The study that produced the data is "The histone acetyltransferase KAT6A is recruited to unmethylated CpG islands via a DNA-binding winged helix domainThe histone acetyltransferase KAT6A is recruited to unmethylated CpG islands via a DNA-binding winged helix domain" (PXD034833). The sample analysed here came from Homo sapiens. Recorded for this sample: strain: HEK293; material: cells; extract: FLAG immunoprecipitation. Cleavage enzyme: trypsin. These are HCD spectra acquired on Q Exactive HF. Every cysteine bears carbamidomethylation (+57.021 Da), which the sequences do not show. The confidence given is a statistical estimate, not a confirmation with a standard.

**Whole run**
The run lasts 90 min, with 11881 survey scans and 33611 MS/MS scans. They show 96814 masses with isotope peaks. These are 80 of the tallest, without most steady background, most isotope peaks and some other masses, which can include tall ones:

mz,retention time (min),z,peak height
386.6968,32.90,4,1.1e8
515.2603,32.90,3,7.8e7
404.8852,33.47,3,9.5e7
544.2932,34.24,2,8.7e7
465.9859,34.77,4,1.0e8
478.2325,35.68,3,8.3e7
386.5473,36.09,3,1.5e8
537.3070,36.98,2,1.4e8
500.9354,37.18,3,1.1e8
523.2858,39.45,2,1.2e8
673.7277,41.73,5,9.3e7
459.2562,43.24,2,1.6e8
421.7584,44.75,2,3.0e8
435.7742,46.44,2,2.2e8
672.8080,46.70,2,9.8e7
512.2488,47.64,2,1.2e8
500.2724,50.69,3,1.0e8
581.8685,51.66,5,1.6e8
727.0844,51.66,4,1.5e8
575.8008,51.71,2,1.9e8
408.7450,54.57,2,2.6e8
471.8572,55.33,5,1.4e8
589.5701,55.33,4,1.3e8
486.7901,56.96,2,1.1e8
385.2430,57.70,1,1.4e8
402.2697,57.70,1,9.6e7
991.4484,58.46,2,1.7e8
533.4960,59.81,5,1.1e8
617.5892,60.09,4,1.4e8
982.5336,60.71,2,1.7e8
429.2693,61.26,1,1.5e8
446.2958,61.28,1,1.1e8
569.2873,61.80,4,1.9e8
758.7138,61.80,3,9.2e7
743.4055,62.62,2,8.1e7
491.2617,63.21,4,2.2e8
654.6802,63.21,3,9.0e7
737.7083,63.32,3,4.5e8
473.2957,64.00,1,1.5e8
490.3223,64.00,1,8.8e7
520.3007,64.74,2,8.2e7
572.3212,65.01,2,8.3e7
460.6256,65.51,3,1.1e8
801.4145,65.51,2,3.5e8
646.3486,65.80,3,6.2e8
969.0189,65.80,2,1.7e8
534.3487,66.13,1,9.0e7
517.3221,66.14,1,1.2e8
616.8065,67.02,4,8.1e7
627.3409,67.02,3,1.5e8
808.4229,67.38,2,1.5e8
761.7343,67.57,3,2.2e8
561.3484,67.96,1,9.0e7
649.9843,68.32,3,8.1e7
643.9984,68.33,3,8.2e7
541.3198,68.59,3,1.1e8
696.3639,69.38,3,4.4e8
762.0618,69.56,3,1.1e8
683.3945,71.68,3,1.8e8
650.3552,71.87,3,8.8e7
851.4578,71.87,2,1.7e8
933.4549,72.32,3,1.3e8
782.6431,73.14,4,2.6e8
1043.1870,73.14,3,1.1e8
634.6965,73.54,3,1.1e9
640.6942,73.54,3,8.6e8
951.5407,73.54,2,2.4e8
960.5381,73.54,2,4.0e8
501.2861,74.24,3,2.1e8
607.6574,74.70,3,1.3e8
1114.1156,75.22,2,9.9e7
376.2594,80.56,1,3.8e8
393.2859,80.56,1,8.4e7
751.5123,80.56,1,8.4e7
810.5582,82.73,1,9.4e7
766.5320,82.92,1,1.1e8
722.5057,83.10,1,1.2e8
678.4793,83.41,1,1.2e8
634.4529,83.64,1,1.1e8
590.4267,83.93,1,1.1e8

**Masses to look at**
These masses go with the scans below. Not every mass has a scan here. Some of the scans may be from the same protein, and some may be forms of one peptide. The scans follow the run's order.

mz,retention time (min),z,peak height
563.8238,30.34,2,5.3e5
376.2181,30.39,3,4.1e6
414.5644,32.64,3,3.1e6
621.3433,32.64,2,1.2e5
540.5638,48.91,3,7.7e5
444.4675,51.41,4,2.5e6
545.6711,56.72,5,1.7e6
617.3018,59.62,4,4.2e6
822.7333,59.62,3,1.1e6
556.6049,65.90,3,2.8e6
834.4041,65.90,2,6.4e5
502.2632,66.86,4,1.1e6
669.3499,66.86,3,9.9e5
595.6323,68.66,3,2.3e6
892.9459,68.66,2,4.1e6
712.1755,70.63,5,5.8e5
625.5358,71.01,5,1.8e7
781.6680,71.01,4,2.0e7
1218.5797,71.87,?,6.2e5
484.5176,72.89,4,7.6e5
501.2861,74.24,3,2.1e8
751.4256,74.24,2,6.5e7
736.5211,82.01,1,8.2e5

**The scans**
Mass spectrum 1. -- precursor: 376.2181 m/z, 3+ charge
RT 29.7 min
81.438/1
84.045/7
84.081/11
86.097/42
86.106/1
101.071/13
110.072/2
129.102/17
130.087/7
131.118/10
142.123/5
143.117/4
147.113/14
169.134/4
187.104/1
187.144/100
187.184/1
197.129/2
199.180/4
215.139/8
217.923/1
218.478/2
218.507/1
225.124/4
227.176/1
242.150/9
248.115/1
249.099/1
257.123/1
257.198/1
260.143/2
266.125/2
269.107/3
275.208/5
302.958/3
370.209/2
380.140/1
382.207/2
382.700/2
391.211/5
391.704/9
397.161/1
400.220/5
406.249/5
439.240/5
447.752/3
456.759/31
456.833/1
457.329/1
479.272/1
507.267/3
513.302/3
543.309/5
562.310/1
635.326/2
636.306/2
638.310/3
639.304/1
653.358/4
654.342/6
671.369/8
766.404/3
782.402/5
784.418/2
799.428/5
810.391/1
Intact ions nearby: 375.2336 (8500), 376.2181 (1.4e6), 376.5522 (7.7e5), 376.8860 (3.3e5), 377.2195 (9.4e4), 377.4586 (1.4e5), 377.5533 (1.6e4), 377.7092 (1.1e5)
Candidate: TILQQHMKK
Probability: 0.99
Protein: Histone acetyltransferase KAT6A (KAT6A, Q92794)
Peak labels:
84.045 imm(Q-NH3)
84.081 imm(K-NH3)
86.097 imm(L/I)
101.071 imm(Q)
110.072 imm(H)
129.102 y_1-H2O
130.087 y_1-NH3
147.113 y_1
187.144 a_2
197.129 b_2-H2O
199.180 int(IL-CO)
215.139 b_2
227.176 int(IL)
242.150 int(LQ)
257.123 int(QQ)
257.198 y_2-H2O
260.143 int(MK)
266.125 int(QH)
269.107 int(HM)
275.208 y_2
370.209 int(LQQ)
391.704 y_6-NH3++
400.220 y_6++
406.249 y_3
456.759 y_7++
507.267 int(LQQH)
513.302 y_8++
543.309 y_4
654.342 y_5-NH3
671.369 y_5
782.402 y_6-NH3
799.428 y_6

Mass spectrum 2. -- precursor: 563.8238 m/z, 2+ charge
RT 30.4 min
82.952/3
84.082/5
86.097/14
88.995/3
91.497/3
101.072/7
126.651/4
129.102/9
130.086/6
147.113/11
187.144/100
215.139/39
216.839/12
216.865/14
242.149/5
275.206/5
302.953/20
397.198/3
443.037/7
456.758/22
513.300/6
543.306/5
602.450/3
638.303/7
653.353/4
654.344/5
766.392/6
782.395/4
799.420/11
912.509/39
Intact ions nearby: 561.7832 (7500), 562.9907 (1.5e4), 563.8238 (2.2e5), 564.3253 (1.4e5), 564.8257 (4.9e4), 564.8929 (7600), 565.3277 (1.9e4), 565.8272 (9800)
Same neutral mass as scan 1, at another charge. The peaks in common include that scan's b_2, y_1, y_2, y_4, y_6, y_7++ and y_8++.
Candidate: TILQQHMKK
Probability: 0.99
Protein: Histone acetyltransferase KAT6A (KAT6A, Q92794)
Peak labels:
84.082 imm(K-NH3)
86.097 imm(L/I)
101.072 imm(Q)
129.102 y_1-H2O
130.086 y_1-NH3
147.113 y_1
187.144 a_2
215.139 b_2
242.149 int(LQ)
275.206 y_2
456.758 y_7++
513.300 y_8++
543.306 y_4
654.344 y_5-NH3
782.395 y_6-NH3
799.420 y_6
912.509 y_7

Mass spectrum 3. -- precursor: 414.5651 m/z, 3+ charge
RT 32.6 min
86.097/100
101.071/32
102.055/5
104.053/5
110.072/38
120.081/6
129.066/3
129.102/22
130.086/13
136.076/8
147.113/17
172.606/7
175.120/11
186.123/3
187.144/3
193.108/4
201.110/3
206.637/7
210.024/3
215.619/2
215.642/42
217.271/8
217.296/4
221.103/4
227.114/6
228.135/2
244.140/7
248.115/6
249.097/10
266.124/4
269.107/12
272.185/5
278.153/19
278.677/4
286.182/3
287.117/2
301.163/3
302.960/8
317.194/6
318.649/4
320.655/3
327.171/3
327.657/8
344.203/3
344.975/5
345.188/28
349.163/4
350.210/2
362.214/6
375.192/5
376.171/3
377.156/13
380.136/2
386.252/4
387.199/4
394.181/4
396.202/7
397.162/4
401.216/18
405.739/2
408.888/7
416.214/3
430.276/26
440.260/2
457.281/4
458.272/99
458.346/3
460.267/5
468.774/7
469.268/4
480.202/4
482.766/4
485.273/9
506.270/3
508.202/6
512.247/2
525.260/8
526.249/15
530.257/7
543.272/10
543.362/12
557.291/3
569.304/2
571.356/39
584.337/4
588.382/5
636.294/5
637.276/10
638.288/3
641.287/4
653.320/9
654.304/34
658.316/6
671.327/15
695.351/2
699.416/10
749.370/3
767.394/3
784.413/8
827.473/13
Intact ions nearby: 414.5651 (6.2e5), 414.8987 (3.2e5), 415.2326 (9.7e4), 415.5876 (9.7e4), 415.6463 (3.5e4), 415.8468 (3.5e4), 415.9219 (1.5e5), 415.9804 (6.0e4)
Candidate: SRTILQQHMK
Probability: 0.99
Protein: Histone acetyltransferase KAT6A (KAT6A, Q92794)
Peak labels:
86.097 imm(L/I)
101.071 imm(Q)
104.053 imm(M)
110.072 imm(H)
129.102 y_1-H2O
130.086 y_1-NH3
147.113 y_1
227.114 b_2-NH3
244.140 b_2
266.124 int(QH)
269.107 int(HM)
278.153 y_2
286.182 b_5++
317.194 a_3
327.657 y_5-NH3++
345.188 b_3
350.210 b_6++
394.181 int(QQH)
397.162 int(QHM)
408.888 precursor-NH3+++
430.276 a_4
440.260 b_4-H2O
458.272 b_4
482.766 b_8++
525.260 y_4-H2O
526.249 y_4-NH3
543.272 y_4
543.362 a_5
571.356 b_5
654.304 y_5-NH3
671.327 y_5
699.416 b_6
767.394 y_6-NH3
784.413 y_6
827.473 b_7

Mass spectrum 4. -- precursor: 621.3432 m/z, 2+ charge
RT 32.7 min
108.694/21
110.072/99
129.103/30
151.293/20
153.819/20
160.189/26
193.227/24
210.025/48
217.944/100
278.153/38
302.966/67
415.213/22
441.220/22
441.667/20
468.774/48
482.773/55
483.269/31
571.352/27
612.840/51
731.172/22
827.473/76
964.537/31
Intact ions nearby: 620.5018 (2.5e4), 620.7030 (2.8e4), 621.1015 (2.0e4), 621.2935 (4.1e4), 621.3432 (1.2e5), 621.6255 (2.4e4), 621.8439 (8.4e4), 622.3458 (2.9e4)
The same neutral mass as scan 3, in a different charge state and at about the same time. Shared peaks include that scan's b_5, b_7, b_8++ and y_2.
Candidate: SRTILQQHMK
Probability: 0.90
Protein: Histone acetyltransferase KAT6A (KAT6A, Q92794)
Peak labels:
110.072 imm(H)
129.103 y_1-H2O
278.153 y_2
415.213 y_3
482.773 b_8++
571.352 b_5
612.840 precursor-NH3++
827.473 b_7
964.537 b_8

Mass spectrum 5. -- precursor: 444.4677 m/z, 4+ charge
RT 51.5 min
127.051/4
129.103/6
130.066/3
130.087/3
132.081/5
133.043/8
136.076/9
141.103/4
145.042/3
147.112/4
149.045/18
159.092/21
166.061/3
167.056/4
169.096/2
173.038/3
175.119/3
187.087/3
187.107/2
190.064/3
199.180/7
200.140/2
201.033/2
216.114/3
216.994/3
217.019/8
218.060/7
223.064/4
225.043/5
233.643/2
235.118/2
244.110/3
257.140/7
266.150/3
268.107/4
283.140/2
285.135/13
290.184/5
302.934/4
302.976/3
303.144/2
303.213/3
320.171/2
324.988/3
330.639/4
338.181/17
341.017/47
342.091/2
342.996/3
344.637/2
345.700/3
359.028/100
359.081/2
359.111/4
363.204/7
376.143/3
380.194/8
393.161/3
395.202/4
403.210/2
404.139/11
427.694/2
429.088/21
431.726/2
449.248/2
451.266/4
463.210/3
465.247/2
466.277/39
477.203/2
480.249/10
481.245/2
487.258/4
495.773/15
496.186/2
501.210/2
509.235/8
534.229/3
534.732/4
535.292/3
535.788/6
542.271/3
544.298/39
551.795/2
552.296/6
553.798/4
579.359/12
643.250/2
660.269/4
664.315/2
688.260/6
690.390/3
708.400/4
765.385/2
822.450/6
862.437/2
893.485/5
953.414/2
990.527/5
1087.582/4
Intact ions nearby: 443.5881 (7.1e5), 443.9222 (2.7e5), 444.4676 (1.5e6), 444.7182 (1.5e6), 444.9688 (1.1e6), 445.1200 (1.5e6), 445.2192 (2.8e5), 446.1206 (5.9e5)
Candidate: CGWFHPPANEIYRK
Probability: 0.99
Protein: Histone acetyltransferase KAT6A (KAT6A, Q92794)
Peak labels:
129.103 y_1-H2O
130.087 y_1-NH3
133.043 a_1
136.076 imm(Y)
147.112 y_1
159.092 imm(W)
190.064 a_2
218.060 b_2
233.643 y_3++
266.150 int(PPA)
283.140 int(PAN)
290.184 y_4++
303.213 y_2
344.637 b_5++
345.700 y_5-H2O++
363.204 y_9+++
376.143 a_3
380.194 int(PPAN)
393.161 b_6++
403.210 y_6-NH3++
404.139 b_3
449.248 y_3-NH3
466.277 y_3
477.203 b_8++
487.258 y_8-NH3++
495.773 y_8++
509.235 int(PPANE)
534.229 b_9++
535.292 y_9-H2O++
535.788 y_9-NH3++
544.298 y_9++
579.359 y_4
660.269 a_5
688.260 b_5
690.390 y_5-H2O
708.400 y_5
822.450 y_6
893.485 y_7
953.414 b_8
990.527 y_8
1087.582 y_9

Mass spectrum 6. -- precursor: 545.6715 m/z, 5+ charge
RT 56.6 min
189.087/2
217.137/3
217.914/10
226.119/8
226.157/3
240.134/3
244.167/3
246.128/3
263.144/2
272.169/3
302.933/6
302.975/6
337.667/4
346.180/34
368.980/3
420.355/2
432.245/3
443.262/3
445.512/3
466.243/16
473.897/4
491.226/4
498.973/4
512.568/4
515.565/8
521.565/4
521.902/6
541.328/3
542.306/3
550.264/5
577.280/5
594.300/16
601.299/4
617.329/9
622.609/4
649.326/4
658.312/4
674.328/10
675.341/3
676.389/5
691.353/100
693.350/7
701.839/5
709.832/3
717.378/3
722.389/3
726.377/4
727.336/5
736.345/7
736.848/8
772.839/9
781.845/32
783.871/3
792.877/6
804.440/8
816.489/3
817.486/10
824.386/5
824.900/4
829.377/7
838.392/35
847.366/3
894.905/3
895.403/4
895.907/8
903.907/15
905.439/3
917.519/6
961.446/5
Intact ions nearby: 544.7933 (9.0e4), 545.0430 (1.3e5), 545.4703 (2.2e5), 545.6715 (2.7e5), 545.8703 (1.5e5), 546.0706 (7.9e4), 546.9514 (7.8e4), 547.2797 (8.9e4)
Candidate: EKHCQQKYNVSCIMILPQYQR at M+1
Probability: 0.90
Protein: Histone acetyltransferase KAT6A (KAT6A, Q92794)
Peak labels:
226.119 int(PQ)
240.134 b_2-H2O
337.667 y_5-NH3++
346.180 y_5++
466.243 y_3
521.565 b_12+++
521.902 b_12+++ isotope
577.280 y_4-NH3
594.300 y_4
658.312 b_10++
674.328 y_5-NH3
691.353 y_5
701.839 b_11++
772.839 b_12-H2O++
781.845 b_12++
804.440 y_6
829.377 b_13-H2O++
838.392 b_13++
894.905 b_14-H2O++
895.403 b_14-NH3++
895.907 b_14-NH3++ isotope
903.907 b_14++
917.519 y_7

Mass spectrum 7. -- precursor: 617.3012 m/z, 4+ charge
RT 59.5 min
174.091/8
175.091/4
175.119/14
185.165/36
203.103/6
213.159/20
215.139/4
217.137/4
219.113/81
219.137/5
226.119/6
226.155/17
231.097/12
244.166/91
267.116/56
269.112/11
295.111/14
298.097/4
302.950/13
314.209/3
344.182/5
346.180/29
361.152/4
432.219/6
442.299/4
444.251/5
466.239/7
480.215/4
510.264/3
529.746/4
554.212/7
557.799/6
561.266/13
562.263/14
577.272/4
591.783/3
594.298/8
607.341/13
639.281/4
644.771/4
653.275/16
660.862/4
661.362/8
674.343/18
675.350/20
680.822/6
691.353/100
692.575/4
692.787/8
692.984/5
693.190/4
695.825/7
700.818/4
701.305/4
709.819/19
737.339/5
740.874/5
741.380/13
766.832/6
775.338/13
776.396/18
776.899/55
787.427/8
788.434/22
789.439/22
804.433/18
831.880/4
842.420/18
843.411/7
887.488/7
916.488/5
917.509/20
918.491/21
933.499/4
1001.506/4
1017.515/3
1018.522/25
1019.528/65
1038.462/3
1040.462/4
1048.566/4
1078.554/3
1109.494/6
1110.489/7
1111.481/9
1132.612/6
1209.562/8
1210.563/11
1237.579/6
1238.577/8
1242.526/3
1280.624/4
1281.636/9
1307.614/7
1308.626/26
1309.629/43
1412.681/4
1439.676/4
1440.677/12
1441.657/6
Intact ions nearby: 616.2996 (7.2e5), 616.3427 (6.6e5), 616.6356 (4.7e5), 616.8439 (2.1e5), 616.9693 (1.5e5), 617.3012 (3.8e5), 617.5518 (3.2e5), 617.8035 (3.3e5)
Candidate: HCQQKYNVSCIMILPQYQR
Probability: 0.99
Protein: Histone acetyltransferase KAT6A (KAT6A, Q92794)
Peak labels:
175.119 y_1
298.097 b_2
346.180 y_5++
361.152 int(SCI)
466.239 y_3
480.215 b_7++
529.746 b_8++
554.212 b_4
577.272 y_4-NH3
594.298 y_4
653.275 b_10++
691.353 y_5
700.818 b_11-H2O++
701.305 b_11-NH3++
709.819 b_11++
766.832 b_12-NH3++
775.338 b_12++
804.433 y_6
831.880 b_13++
1048.566 y_8

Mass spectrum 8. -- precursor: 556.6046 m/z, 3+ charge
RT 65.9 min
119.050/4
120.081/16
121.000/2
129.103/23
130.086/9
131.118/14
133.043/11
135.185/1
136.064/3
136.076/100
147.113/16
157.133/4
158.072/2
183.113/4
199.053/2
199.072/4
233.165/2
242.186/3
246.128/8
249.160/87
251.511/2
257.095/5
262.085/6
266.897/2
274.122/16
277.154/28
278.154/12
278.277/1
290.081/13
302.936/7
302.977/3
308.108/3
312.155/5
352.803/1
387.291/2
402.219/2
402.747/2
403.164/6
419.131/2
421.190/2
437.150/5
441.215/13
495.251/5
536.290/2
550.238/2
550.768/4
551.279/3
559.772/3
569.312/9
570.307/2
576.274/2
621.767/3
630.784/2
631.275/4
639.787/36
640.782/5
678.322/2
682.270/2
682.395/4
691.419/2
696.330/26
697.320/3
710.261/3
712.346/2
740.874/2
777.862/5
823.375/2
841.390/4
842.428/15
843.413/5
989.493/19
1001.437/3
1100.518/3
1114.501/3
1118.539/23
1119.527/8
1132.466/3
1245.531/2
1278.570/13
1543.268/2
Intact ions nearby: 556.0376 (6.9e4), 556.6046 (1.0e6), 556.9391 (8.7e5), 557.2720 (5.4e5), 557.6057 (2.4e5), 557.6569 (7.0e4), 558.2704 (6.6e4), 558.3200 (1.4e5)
Candidate: LYLCEFCLKYMK
Probability: 0.99
Protein: Histone acetyltransferase KAT6A (KAT6A, Q92794) (or a close relative)
Peak labels:
120.081 imm(F)
129.103 y_1-H2O
130.086 y_1-NH3
133.043 imm(C(cam))
136.076 imm(Y)
147.113 y_1
242.186 int(LK)
246.128 int(LC-CO)
249.160 a_2
262.085 int(CE-CO)
274.122 int(LC)
277.154 b_2
278.154 y_2
290.081 int(CE)
308.108 int(FC)
402.219 int(CLK)
403.164 int(LCE)
421.190 int(FCL)
437.150 int(CEF)
441.215 y_3
495.251 y_7++
536.290 int(LKYM)
550.768 y_8-H2O++
559.772 y_8++
569.312 y_4
630.784 y_9-H2O++
631.275 y_9-NH3++
639.787 y_9++
682.395 y_5
696.330 y_10++
777.862 y_11++
842.428 y_6
989.493 y_7
1100.518 y_8-H2O
1118.539 y_8
1278.570 y_9

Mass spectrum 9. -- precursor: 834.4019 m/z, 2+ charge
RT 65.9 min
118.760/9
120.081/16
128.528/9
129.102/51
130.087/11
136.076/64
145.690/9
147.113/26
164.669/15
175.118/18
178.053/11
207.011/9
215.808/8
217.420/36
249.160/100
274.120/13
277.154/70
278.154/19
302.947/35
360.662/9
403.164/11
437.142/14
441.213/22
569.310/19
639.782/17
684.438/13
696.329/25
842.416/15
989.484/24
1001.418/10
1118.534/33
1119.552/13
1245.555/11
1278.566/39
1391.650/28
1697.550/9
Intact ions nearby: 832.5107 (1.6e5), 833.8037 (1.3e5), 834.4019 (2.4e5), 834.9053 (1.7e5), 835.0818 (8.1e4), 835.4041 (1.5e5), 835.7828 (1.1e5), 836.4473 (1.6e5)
Same neutral mass as scan 8, in a different charge state and at about the same time. The peaks in common include that scan's y_3, y_4, y_6, y_7, y_8, y_9, y_9++ and y_10++.
Candidate: LYLCEFCLKYMK
Probability: 0.99
Protein: Histone acetyltransferase KAT6A (KAT6A, Q92794) (or a close relative)
Peak labels:
120.081 imm(F)
129.102 y_1-H2O
130.087 y_1-NH3
136.076 imm(Y)
147.113 y_1
249.160 a_2
274.120 int(LC)
277.154 b_2
278.154 y_2
403.164 int(LCE)
441.213 y_3
569.310 y_4
639.782 y_9++
696.329 y_10++
842.416 y_6
989.484 y_7
1118.534 y_8
1278.566 y_9
1391.650 y_10

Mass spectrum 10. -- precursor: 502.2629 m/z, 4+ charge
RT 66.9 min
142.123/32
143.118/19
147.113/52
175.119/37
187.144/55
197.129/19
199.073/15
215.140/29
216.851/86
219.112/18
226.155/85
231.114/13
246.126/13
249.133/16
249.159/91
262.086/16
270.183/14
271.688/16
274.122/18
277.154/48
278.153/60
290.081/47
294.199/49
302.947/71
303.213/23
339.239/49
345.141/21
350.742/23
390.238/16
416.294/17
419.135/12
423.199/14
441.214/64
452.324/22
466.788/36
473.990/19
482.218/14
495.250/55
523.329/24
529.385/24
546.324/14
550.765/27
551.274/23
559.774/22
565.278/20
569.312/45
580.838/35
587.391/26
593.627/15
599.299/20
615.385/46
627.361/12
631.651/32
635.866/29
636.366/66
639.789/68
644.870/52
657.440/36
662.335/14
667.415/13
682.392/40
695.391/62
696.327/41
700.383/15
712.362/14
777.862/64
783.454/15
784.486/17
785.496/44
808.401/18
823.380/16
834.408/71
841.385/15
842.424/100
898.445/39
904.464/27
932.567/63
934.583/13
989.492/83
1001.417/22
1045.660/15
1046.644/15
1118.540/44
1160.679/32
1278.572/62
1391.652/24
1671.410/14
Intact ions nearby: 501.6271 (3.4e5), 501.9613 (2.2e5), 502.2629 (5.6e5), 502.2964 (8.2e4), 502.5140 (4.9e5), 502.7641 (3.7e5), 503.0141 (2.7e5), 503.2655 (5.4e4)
Against scan 8, this peptide measures about 338.23 Da heavier. Recurring here: that scan's y_7, y_7++, y_8, y_8++, y_9, y_9++, y_10++ and y_11++. Moved by the same mass: that scan's b_2 to 615.385 (b_5 here).
Candidate: LPKLYLCEFCLKYMK
Probability: 0.99
Protein: Histone acetyltransferase KAT6A (KAT6A, Q92794) (or a close relative)
Peak labels:
147.113 y_1
278.153 y_2
339.239 b_3
390.238 int(LYL)
441.214 y_3
452.324 b_4
473.990 y_14++++
495.250 y_7++
550.765 y_8-H2O++
559.774 y_8++
565.278 int(CLKY)
569.312 y_4
587.391 a_5
599.299 y_13+++
615.385 b_5
631.651 y_14+++
639.789 y_9++
682.392 y_5
696.327 y_10++
777.862 y_11++
834.408 y_12++
842.424 y_6
898.445 y_13++
989.492 y_7
1118.540 y_8
1278.572 y_9
1391.652 y_10
Likely co-fragmented peptide: ITQDIFQQLLKR (3+), giving y_1 175.119, b_2 215.140, y_2 303.213, y_3 416.294, y_4 529.385, y_5 657.440, y_6 785.496, y_7 932.567, y_9 1160.679

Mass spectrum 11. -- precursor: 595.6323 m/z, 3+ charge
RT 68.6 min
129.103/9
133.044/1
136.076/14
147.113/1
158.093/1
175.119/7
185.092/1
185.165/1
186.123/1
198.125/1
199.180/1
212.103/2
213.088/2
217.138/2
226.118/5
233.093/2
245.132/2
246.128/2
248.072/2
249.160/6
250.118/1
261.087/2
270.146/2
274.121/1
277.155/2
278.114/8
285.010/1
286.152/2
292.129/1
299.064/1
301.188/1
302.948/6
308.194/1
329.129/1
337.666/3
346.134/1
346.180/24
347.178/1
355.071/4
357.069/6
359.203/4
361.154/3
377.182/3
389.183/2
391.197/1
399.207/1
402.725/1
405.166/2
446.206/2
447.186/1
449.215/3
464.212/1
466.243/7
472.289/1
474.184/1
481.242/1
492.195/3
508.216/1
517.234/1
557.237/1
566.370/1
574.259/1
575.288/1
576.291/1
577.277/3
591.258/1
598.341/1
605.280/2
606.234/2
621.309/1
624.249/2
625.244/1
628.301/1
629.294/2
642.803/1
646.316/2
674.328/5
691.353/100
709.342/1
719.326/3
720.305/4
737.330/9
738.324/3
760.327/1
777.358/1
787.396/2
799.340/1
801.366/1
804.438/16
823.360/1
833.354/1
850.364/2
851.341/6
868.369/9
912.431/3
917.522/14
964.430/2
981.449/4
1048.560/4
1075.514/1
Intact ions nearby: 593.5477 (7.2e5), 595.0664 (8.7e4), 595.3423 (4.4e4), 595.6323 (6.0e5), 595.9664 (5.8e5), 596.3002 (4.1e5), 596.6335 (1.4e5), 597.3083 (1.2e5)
Compared with scan 7, the neutral mass is about 681.30 Da lighter. The peaks in common include that scan's y_1, y_3, y_5, y_5++, y_6 and y_8.
Candidate: YNVSCIMILPQYQR
Probability: 0.99
Protein: Histone acetyltransferase KAT6A (KAT6A, Q92794)
Peak labels:
133.044 imm(C(cam))
136.076 imm(Y)
158.093 y_1-NH3
175.119 y_1
198.125 int(PQ-CO)
217.138 int(IM-CO)
226.118 int(PQ)
245.132 int(IM)
246.128 int(CI-CO)
248.072 int(SC)
250.118 a_2
261.087 b_2-NH3
274.121 int(CI)
278.114 b_2
286.152 y_2-NH3
292.129 int(QY)
337.666 y_5-NH3++
346.180 y_5++
361.154 int(SCI)
377.182 b_3
389.183 int(PQY)
402.725 y_6++
405.166 int(CIM)
446.206 b_4-H2O
447.186 b_4-NH3
449.215 y_3-NH3
464.212 b_4
466.243 y_3
492.195 int(SCIM)
576.291 y_4-H2O
577.277 y_4-NH3
606.234 b_5-H2O
624.249 b_5
674.328 y_5-NH3
691.353 y_5
719.326 b_6-H2O
720.305 b_6-NH3
737.330 b_6
804.438 y_6
850.364 b_7-H2O
851.341 b_7-NH3
868.369 b_7
917.522 y_7
964.430 b_8-NH3
981.449 b_8
1048.560 y_8

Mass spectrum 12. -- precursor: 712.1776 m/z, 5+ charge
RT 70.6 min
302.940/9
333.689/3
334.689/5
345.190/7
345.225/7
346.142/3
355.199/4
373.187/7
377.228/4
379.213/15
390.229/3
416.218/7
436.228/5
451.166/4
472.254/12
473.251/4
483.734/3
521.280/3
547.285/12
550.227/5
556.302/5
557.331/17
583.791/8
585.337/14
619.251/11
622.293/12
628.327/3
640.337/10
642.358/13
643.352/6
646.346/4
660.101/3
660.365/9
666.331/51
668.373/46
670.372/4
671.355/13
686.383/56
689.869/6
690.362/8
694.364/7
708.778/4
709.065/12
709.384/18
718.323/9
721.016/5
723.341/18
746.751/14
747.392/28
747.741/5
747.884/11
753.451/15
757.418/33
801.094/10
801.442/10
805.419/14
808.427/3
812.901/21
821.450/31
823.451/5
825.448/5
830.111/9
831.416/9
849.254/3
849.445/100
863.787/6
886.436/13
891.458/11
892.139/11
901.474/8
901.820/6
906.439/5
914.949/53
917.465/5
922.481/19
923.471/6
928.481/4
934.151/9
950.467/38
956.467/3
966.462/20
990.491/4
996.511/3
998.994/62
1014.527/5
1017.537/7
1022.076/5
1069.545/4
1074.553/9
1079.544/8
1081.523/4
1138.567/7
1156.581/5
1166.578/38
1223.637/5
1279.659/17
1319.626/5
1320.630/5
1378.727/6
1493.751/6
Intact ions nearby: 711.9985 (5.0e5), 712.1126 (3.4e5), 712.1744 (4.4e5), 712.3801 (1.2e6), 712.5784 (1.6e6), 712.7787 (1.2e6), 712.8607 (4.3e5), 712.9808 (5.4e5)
Candidate: GYGRFLIDFSYLLSKREGQAGSPEKPLSDLGR
Probability: 0.90
Protein: Histone acetyltransferase KAT6A (KAT6A, Q92794)
Peak labels:
345.225 y_3
355.199 int(PEK)
379.213 y_7++
547.285 y_5
556.302 y_10++
628.327 y_12++
642.358 y_18+++
643.352 y_6-NH3
660.365 y_6
671.355 y_19+++
694.364 b_6
708.778 precursor-NH3^5
746.751 y_21+++
747.392 y_15-H2O++
747.884 y_15-NH3++
757.418 y_7
801.094 y_22+++
808.427 b_14-NH3++
830.111 y_23+++
891.458 b_24+++
917.465 y_25+++
922.481 b_8
934.151 b_25+++
1014.527 b_17-H2O++
1069.545 b_9
1138.567 b_10-H2O
1156.581 b_10
1223.637 b_22++
1319.626 b_11
1320.630 b_11 isotope
1493.751 y_15-H2O
Likely co-fragmented peptide: VRTDITYPAGFMDVISIDKTGENFR (4+), giving y_3 436.228, b_4 472.254, b_5 585.337, y_5 622.293, b_6 686.383, y_6 723.341, b_7 849.445, y_8 966.462, b_9 1017.537, b_10 1074.553, y_9 1079.544, y_10 1166.578, y_11 1279.659, y_12 1378.727

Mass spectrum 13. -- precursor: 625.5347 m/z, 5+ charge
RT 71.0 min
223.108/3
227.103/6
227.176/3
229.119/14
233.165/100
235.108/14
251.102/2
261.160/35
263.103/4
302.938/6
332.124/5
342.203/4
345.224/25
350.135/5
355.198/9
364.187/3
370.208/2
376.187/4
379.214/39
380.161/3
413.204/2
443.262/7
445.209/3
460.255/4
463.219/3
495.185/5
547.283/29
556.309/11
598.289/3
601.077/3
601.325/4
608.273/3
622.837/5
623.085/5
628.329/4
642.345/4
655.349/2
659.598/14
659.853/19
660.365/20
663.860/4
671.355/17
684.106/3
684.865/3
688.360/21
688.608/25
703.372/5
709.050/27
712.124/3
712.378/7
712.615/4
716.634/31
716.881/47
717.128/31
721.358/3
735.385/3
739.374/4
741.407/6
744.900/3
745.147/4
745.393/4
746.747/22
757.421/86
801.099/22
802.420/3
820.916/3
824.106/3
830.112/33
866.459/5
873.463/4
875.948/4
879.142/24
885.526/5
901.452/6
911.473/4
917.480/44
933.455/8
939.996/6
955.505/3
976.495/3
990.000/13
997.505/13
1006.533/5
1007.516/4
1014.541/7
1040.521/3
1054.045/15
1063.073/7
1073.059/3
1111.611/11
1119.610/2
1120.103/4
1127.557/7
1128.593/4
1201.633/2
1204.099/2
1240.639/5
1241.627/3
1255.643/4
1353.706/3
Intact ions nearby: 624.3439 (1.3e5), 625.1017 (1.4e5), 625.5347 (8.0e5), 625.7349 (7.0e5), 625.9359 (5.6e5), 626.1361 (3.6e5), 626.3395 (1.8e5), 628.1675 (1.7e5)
Compared with scan 12, this peptide measures about 433.21 Da lighter. Recurring here: that scan's y_10++, y_12++, y_18+++, y_19+++, y_21+++, y_22+++, y_23+++ and y_25+++.
Candidate: FLIDFSYLLSKREGQAGSPEKPLSDLGR
Probability: 0.99
Protein: Histone acetyltransferase KAT6A (KAT6A, Q92794)
Peak labels:
223.108 int(SY-CO)
227.103 int(PE)
227.176 int(LI)
229.119 int(ID)
233.165 a_2
235.108 int(FS)
251.102 int(SY)
261.160 b_2
263.103 int(DF)
332.124 int(DFS-H2O)
342.203 int(LID)
345.224 y_3
350.135 int(DFS)
355.198 int(PEK)
364.187 int(SYL)
370.208 y_7-H2O++
376.187 int(IDF)
379.214 y_7++
413.204 int(PLSD)
443.262 y_8++
460.255 y_4
463.219 int(IDFS)
547.283 y_5
556.309 y_10++
628.329 y_12++
642.345 y_18+++
655.349 y_13-NH3++
660.365 y_6
663.860 y_13++
671.355 y_19+++
709.050 y_20+++
746.747 y_21+++
757.421 y_7
801.099 y_22+++
820.916 y_16++
830.112 y_23+++
879.142 y_24+++
885.526 y_8
917.480 y_25+++
1006.533 y_19++
1063.073 y_20++
1111.611 y_10
1119.610 y_21++
1120.103 y_21++ isotope

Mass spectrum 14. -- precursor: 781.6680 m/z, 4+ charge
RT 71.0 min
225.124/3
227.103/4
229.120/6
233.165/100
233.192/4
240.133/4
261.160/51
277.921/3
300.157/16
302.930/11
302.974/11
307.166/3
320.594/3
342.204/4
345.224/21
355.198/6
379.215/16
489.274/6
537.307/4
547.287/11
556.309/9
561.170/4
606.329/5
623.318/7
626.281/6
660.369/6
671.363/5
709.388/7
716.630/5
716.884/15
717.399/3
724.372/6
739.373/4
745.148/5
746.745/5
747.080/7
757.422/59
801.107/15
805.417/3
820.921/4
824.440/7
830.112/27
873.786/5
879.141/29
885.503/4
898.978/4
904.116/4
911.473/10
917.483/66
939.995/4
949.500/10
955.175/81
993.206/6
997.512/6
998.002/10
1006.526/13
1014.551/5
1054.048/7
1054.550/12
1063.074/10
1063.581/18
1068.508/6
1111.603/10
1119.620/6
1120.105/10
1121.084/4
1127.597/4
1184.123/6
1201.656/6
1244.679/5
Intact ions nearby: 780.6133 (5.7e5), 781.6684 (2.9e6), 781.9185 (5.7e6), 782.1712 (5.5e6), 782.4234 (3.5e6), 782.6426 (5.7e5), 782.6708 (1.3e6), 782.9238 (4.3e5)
Same neutral mass as scan 13, in a different charge state and at about the same time. The peaks in common include that scan's y_19+++, y_20++, y_21++, y_21+++, y_22+++, y_23+++, y_24+++ and y_25+++.
Candidate: FLIDFSYLLSKREGQAGSPEKPLSDLGR
Probability: 0.99
Protein: Histone acetyltransferase KAT6A (KAT6A, Q92794)
Peak labels:
227.103 int(PE)
229.120 int(ID)
233.165 a_2
261.160 b_2
342.204 int(LID)
345.224 y_3
355.198 int(PEK)
379.215 y_7++
489.274 b_4
547.287 y_5
556.309 y_10++
660.369 y_6
671.363 y_19+++
716.630 y_26++++
716.884 y_26++++ isotope
746.745 y_21+++
747.080 y_21+++ isotope
757.422 y_7
801.107 y_22+++
820.921 y_16++
830.112 y_23+++
879.141 y_24+++
885.503 y_8
898.978 y_17++
917.483 y_25+++
955.175 y_26+++
997.512 y_9-NH3
998.002 b_18-H2O++
1006.526 y_19++
1014.551 y_9
1054.048 y_20-H2O++
1054.550 y_20-NH3++
1063.074 y_20++
1063.581 y_20++ isotope
1111.603 y_10
1119.620 y_21++
1184.123 b_21++
1244.679 y_23++

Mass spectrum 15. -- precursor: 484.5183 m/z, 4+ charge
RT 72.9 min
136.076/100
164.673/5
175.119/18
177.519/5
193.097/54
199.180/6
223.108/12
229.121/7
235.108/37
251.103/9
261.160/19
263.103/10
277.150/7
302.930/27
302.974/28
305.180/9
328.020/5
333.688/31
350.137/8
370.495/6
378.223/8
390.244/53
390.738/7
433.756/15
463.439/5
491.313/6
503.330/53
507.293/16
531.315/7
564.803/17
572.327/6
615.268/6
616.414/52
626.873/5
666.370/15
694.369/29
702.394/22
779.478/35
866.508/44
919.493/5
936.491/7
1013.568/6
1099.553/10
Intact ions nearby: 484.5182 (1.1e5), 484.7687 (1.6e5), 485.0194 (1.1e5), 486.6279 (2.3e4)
Candidate: GYGRFLIDFSYLLSKR
Probability: 0.99
Protein: Histone acetyltransferase KAT6A (KAT6A, Q92794)
Peak labels:
136.076 imm(Y)
175.119 y_1
193.097 a_2
223.108 int(SY-CO)
235.108 int(FS)
251.103 int(SY)
261.160 int(FL)
263.103 int(DF)
350.137 int(DFS)
390.244 y_3
433.756 y_7++
503.330 y_4
507.293 y_8++
564.803 y_9++
572.327 y_14+++
616.414 y_5
666.370 a_6
694.369 b_6
779.478 y_6
866.508 y_7
1013.568 y_8

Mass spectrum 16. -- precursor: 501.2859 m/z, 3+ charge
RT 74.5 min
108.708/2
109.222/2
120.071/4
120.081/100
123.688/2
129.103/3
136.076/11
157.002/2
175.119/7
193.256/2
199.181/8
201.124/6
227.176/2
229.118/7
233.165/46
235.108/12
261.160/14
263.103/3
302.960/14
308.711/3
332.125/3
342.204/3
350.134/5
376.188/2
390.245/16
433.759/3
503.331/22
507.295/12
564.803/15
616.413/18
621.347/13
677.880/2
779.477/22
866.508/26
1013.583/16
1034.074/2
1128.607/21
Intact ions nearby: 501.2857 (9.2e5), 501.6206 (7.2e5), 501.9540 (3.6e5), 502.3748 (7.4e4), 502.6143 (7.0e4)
Against scan 15, the neutral mass is about 433.21 Da lighter. The peaks in common include that scan's y_4, y_5, y_6, y_7, y_7++, y_8, y_8++ and y_9++. Moved by the same mass: that scan's b_6 to 261.160 (b_2 here).
Candidate: FLIDFSYLLSKR
Probability: 0.99
Protein: Histone acetyltransferase KAT6A (KAT6A, Q92794)
Peak labels:
120.081 imm(F)
136.076 imm(Y)
175.119 y_1
199.181 int(LI-CO)
201.124 int(LS)
227.176 int(LI)
229.118 int(ID)
233.165 a_2
235.108 int(FS)
261.160 b_2
263.103 int(DF)
308.711 y_5++
332.125 int(DFS-H2O)
342.204 int(LID)
350.134 int(DFS)
376.188 int(IDF)
390.245 y_3
433.759 y_7++
503.331 y_4
507.295 y_8++
564.803 y_9++
616.413 y_5
621.347 y_10++
779.477 y_6
866.508 y_7
1013.583 y_8
1128.607 y_9

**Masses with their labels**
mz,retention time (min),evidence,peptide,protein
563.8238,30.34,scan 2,TILQQHMKK,KAT6A
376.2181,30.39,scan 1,TILQQHMKK,KAT6A
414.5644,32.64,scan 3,SRTILQQHMK,KAT6A
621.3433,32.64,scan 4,SRTILQQHMK,KAT6A
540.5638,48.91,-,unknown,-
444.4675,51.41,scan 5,CGWFHPPANEIYRK,KAT6A
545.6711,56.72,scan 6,EKHCQQKYNVSCIMILPQYQR at M+1,KAT6A
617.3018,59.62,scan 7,HCQQKYNVSCIMILPQYQR,KAT6A
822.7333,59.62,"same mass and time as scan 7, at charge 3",HCQQKYNVSCIMILPQYQR,KAT6A
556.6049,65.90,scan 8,LYLCEFCLKYMK,KAT6A (or a close relative)
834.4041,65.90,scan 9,LYLCEFCLKYMK,KAT6A (or a close relative)
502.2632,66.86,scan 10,LPKLYLCEFCLKYMK,KAT6A (or a close relative)
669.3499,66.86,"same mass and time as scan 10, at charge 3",LPKLYLCEFCLKYMK,KAT6A (or a close relative)
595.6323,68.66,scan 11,YNVSCIMILPQYQR,KAT6A
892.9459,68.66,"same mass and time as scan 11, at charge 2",YNVSCIMILPQYQR,KAT6A
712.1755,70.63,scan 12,GYGRFLIDFSYLLSKREGQAGSPEKPLSDLGR,KAT6A
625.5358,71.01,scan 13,FLIDFSYLLSKREGQAGSPEKPLSDLGR,KAT6A
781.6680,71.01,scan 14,FLIDFSYLLSKREGQAGSPEKPLSDLGR,KAT6A
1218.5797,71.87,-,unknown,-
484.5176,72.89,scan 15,GYGRFLIDFSYLLSKR,KAT6A
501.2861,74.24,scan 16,FLIDFSYLLSKR,KAT6A
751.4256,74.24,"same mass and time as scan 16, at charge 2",FLIDFSYLLSKR,KAT6A
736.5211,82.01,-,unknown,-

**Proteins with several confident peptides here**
- Scans 1, 2, 3, 4, 5, 6, 7, 8, 9, 10, 11, 12, 13, 14, 15 and 16: 12 peptides of Histone acetyltransferase KAT6A (KAT6A, Q92794). These scans cover residues 534-573, 635-655 and 657-688 of its 2004 residues. 2 of the peptides could also come from a close relative.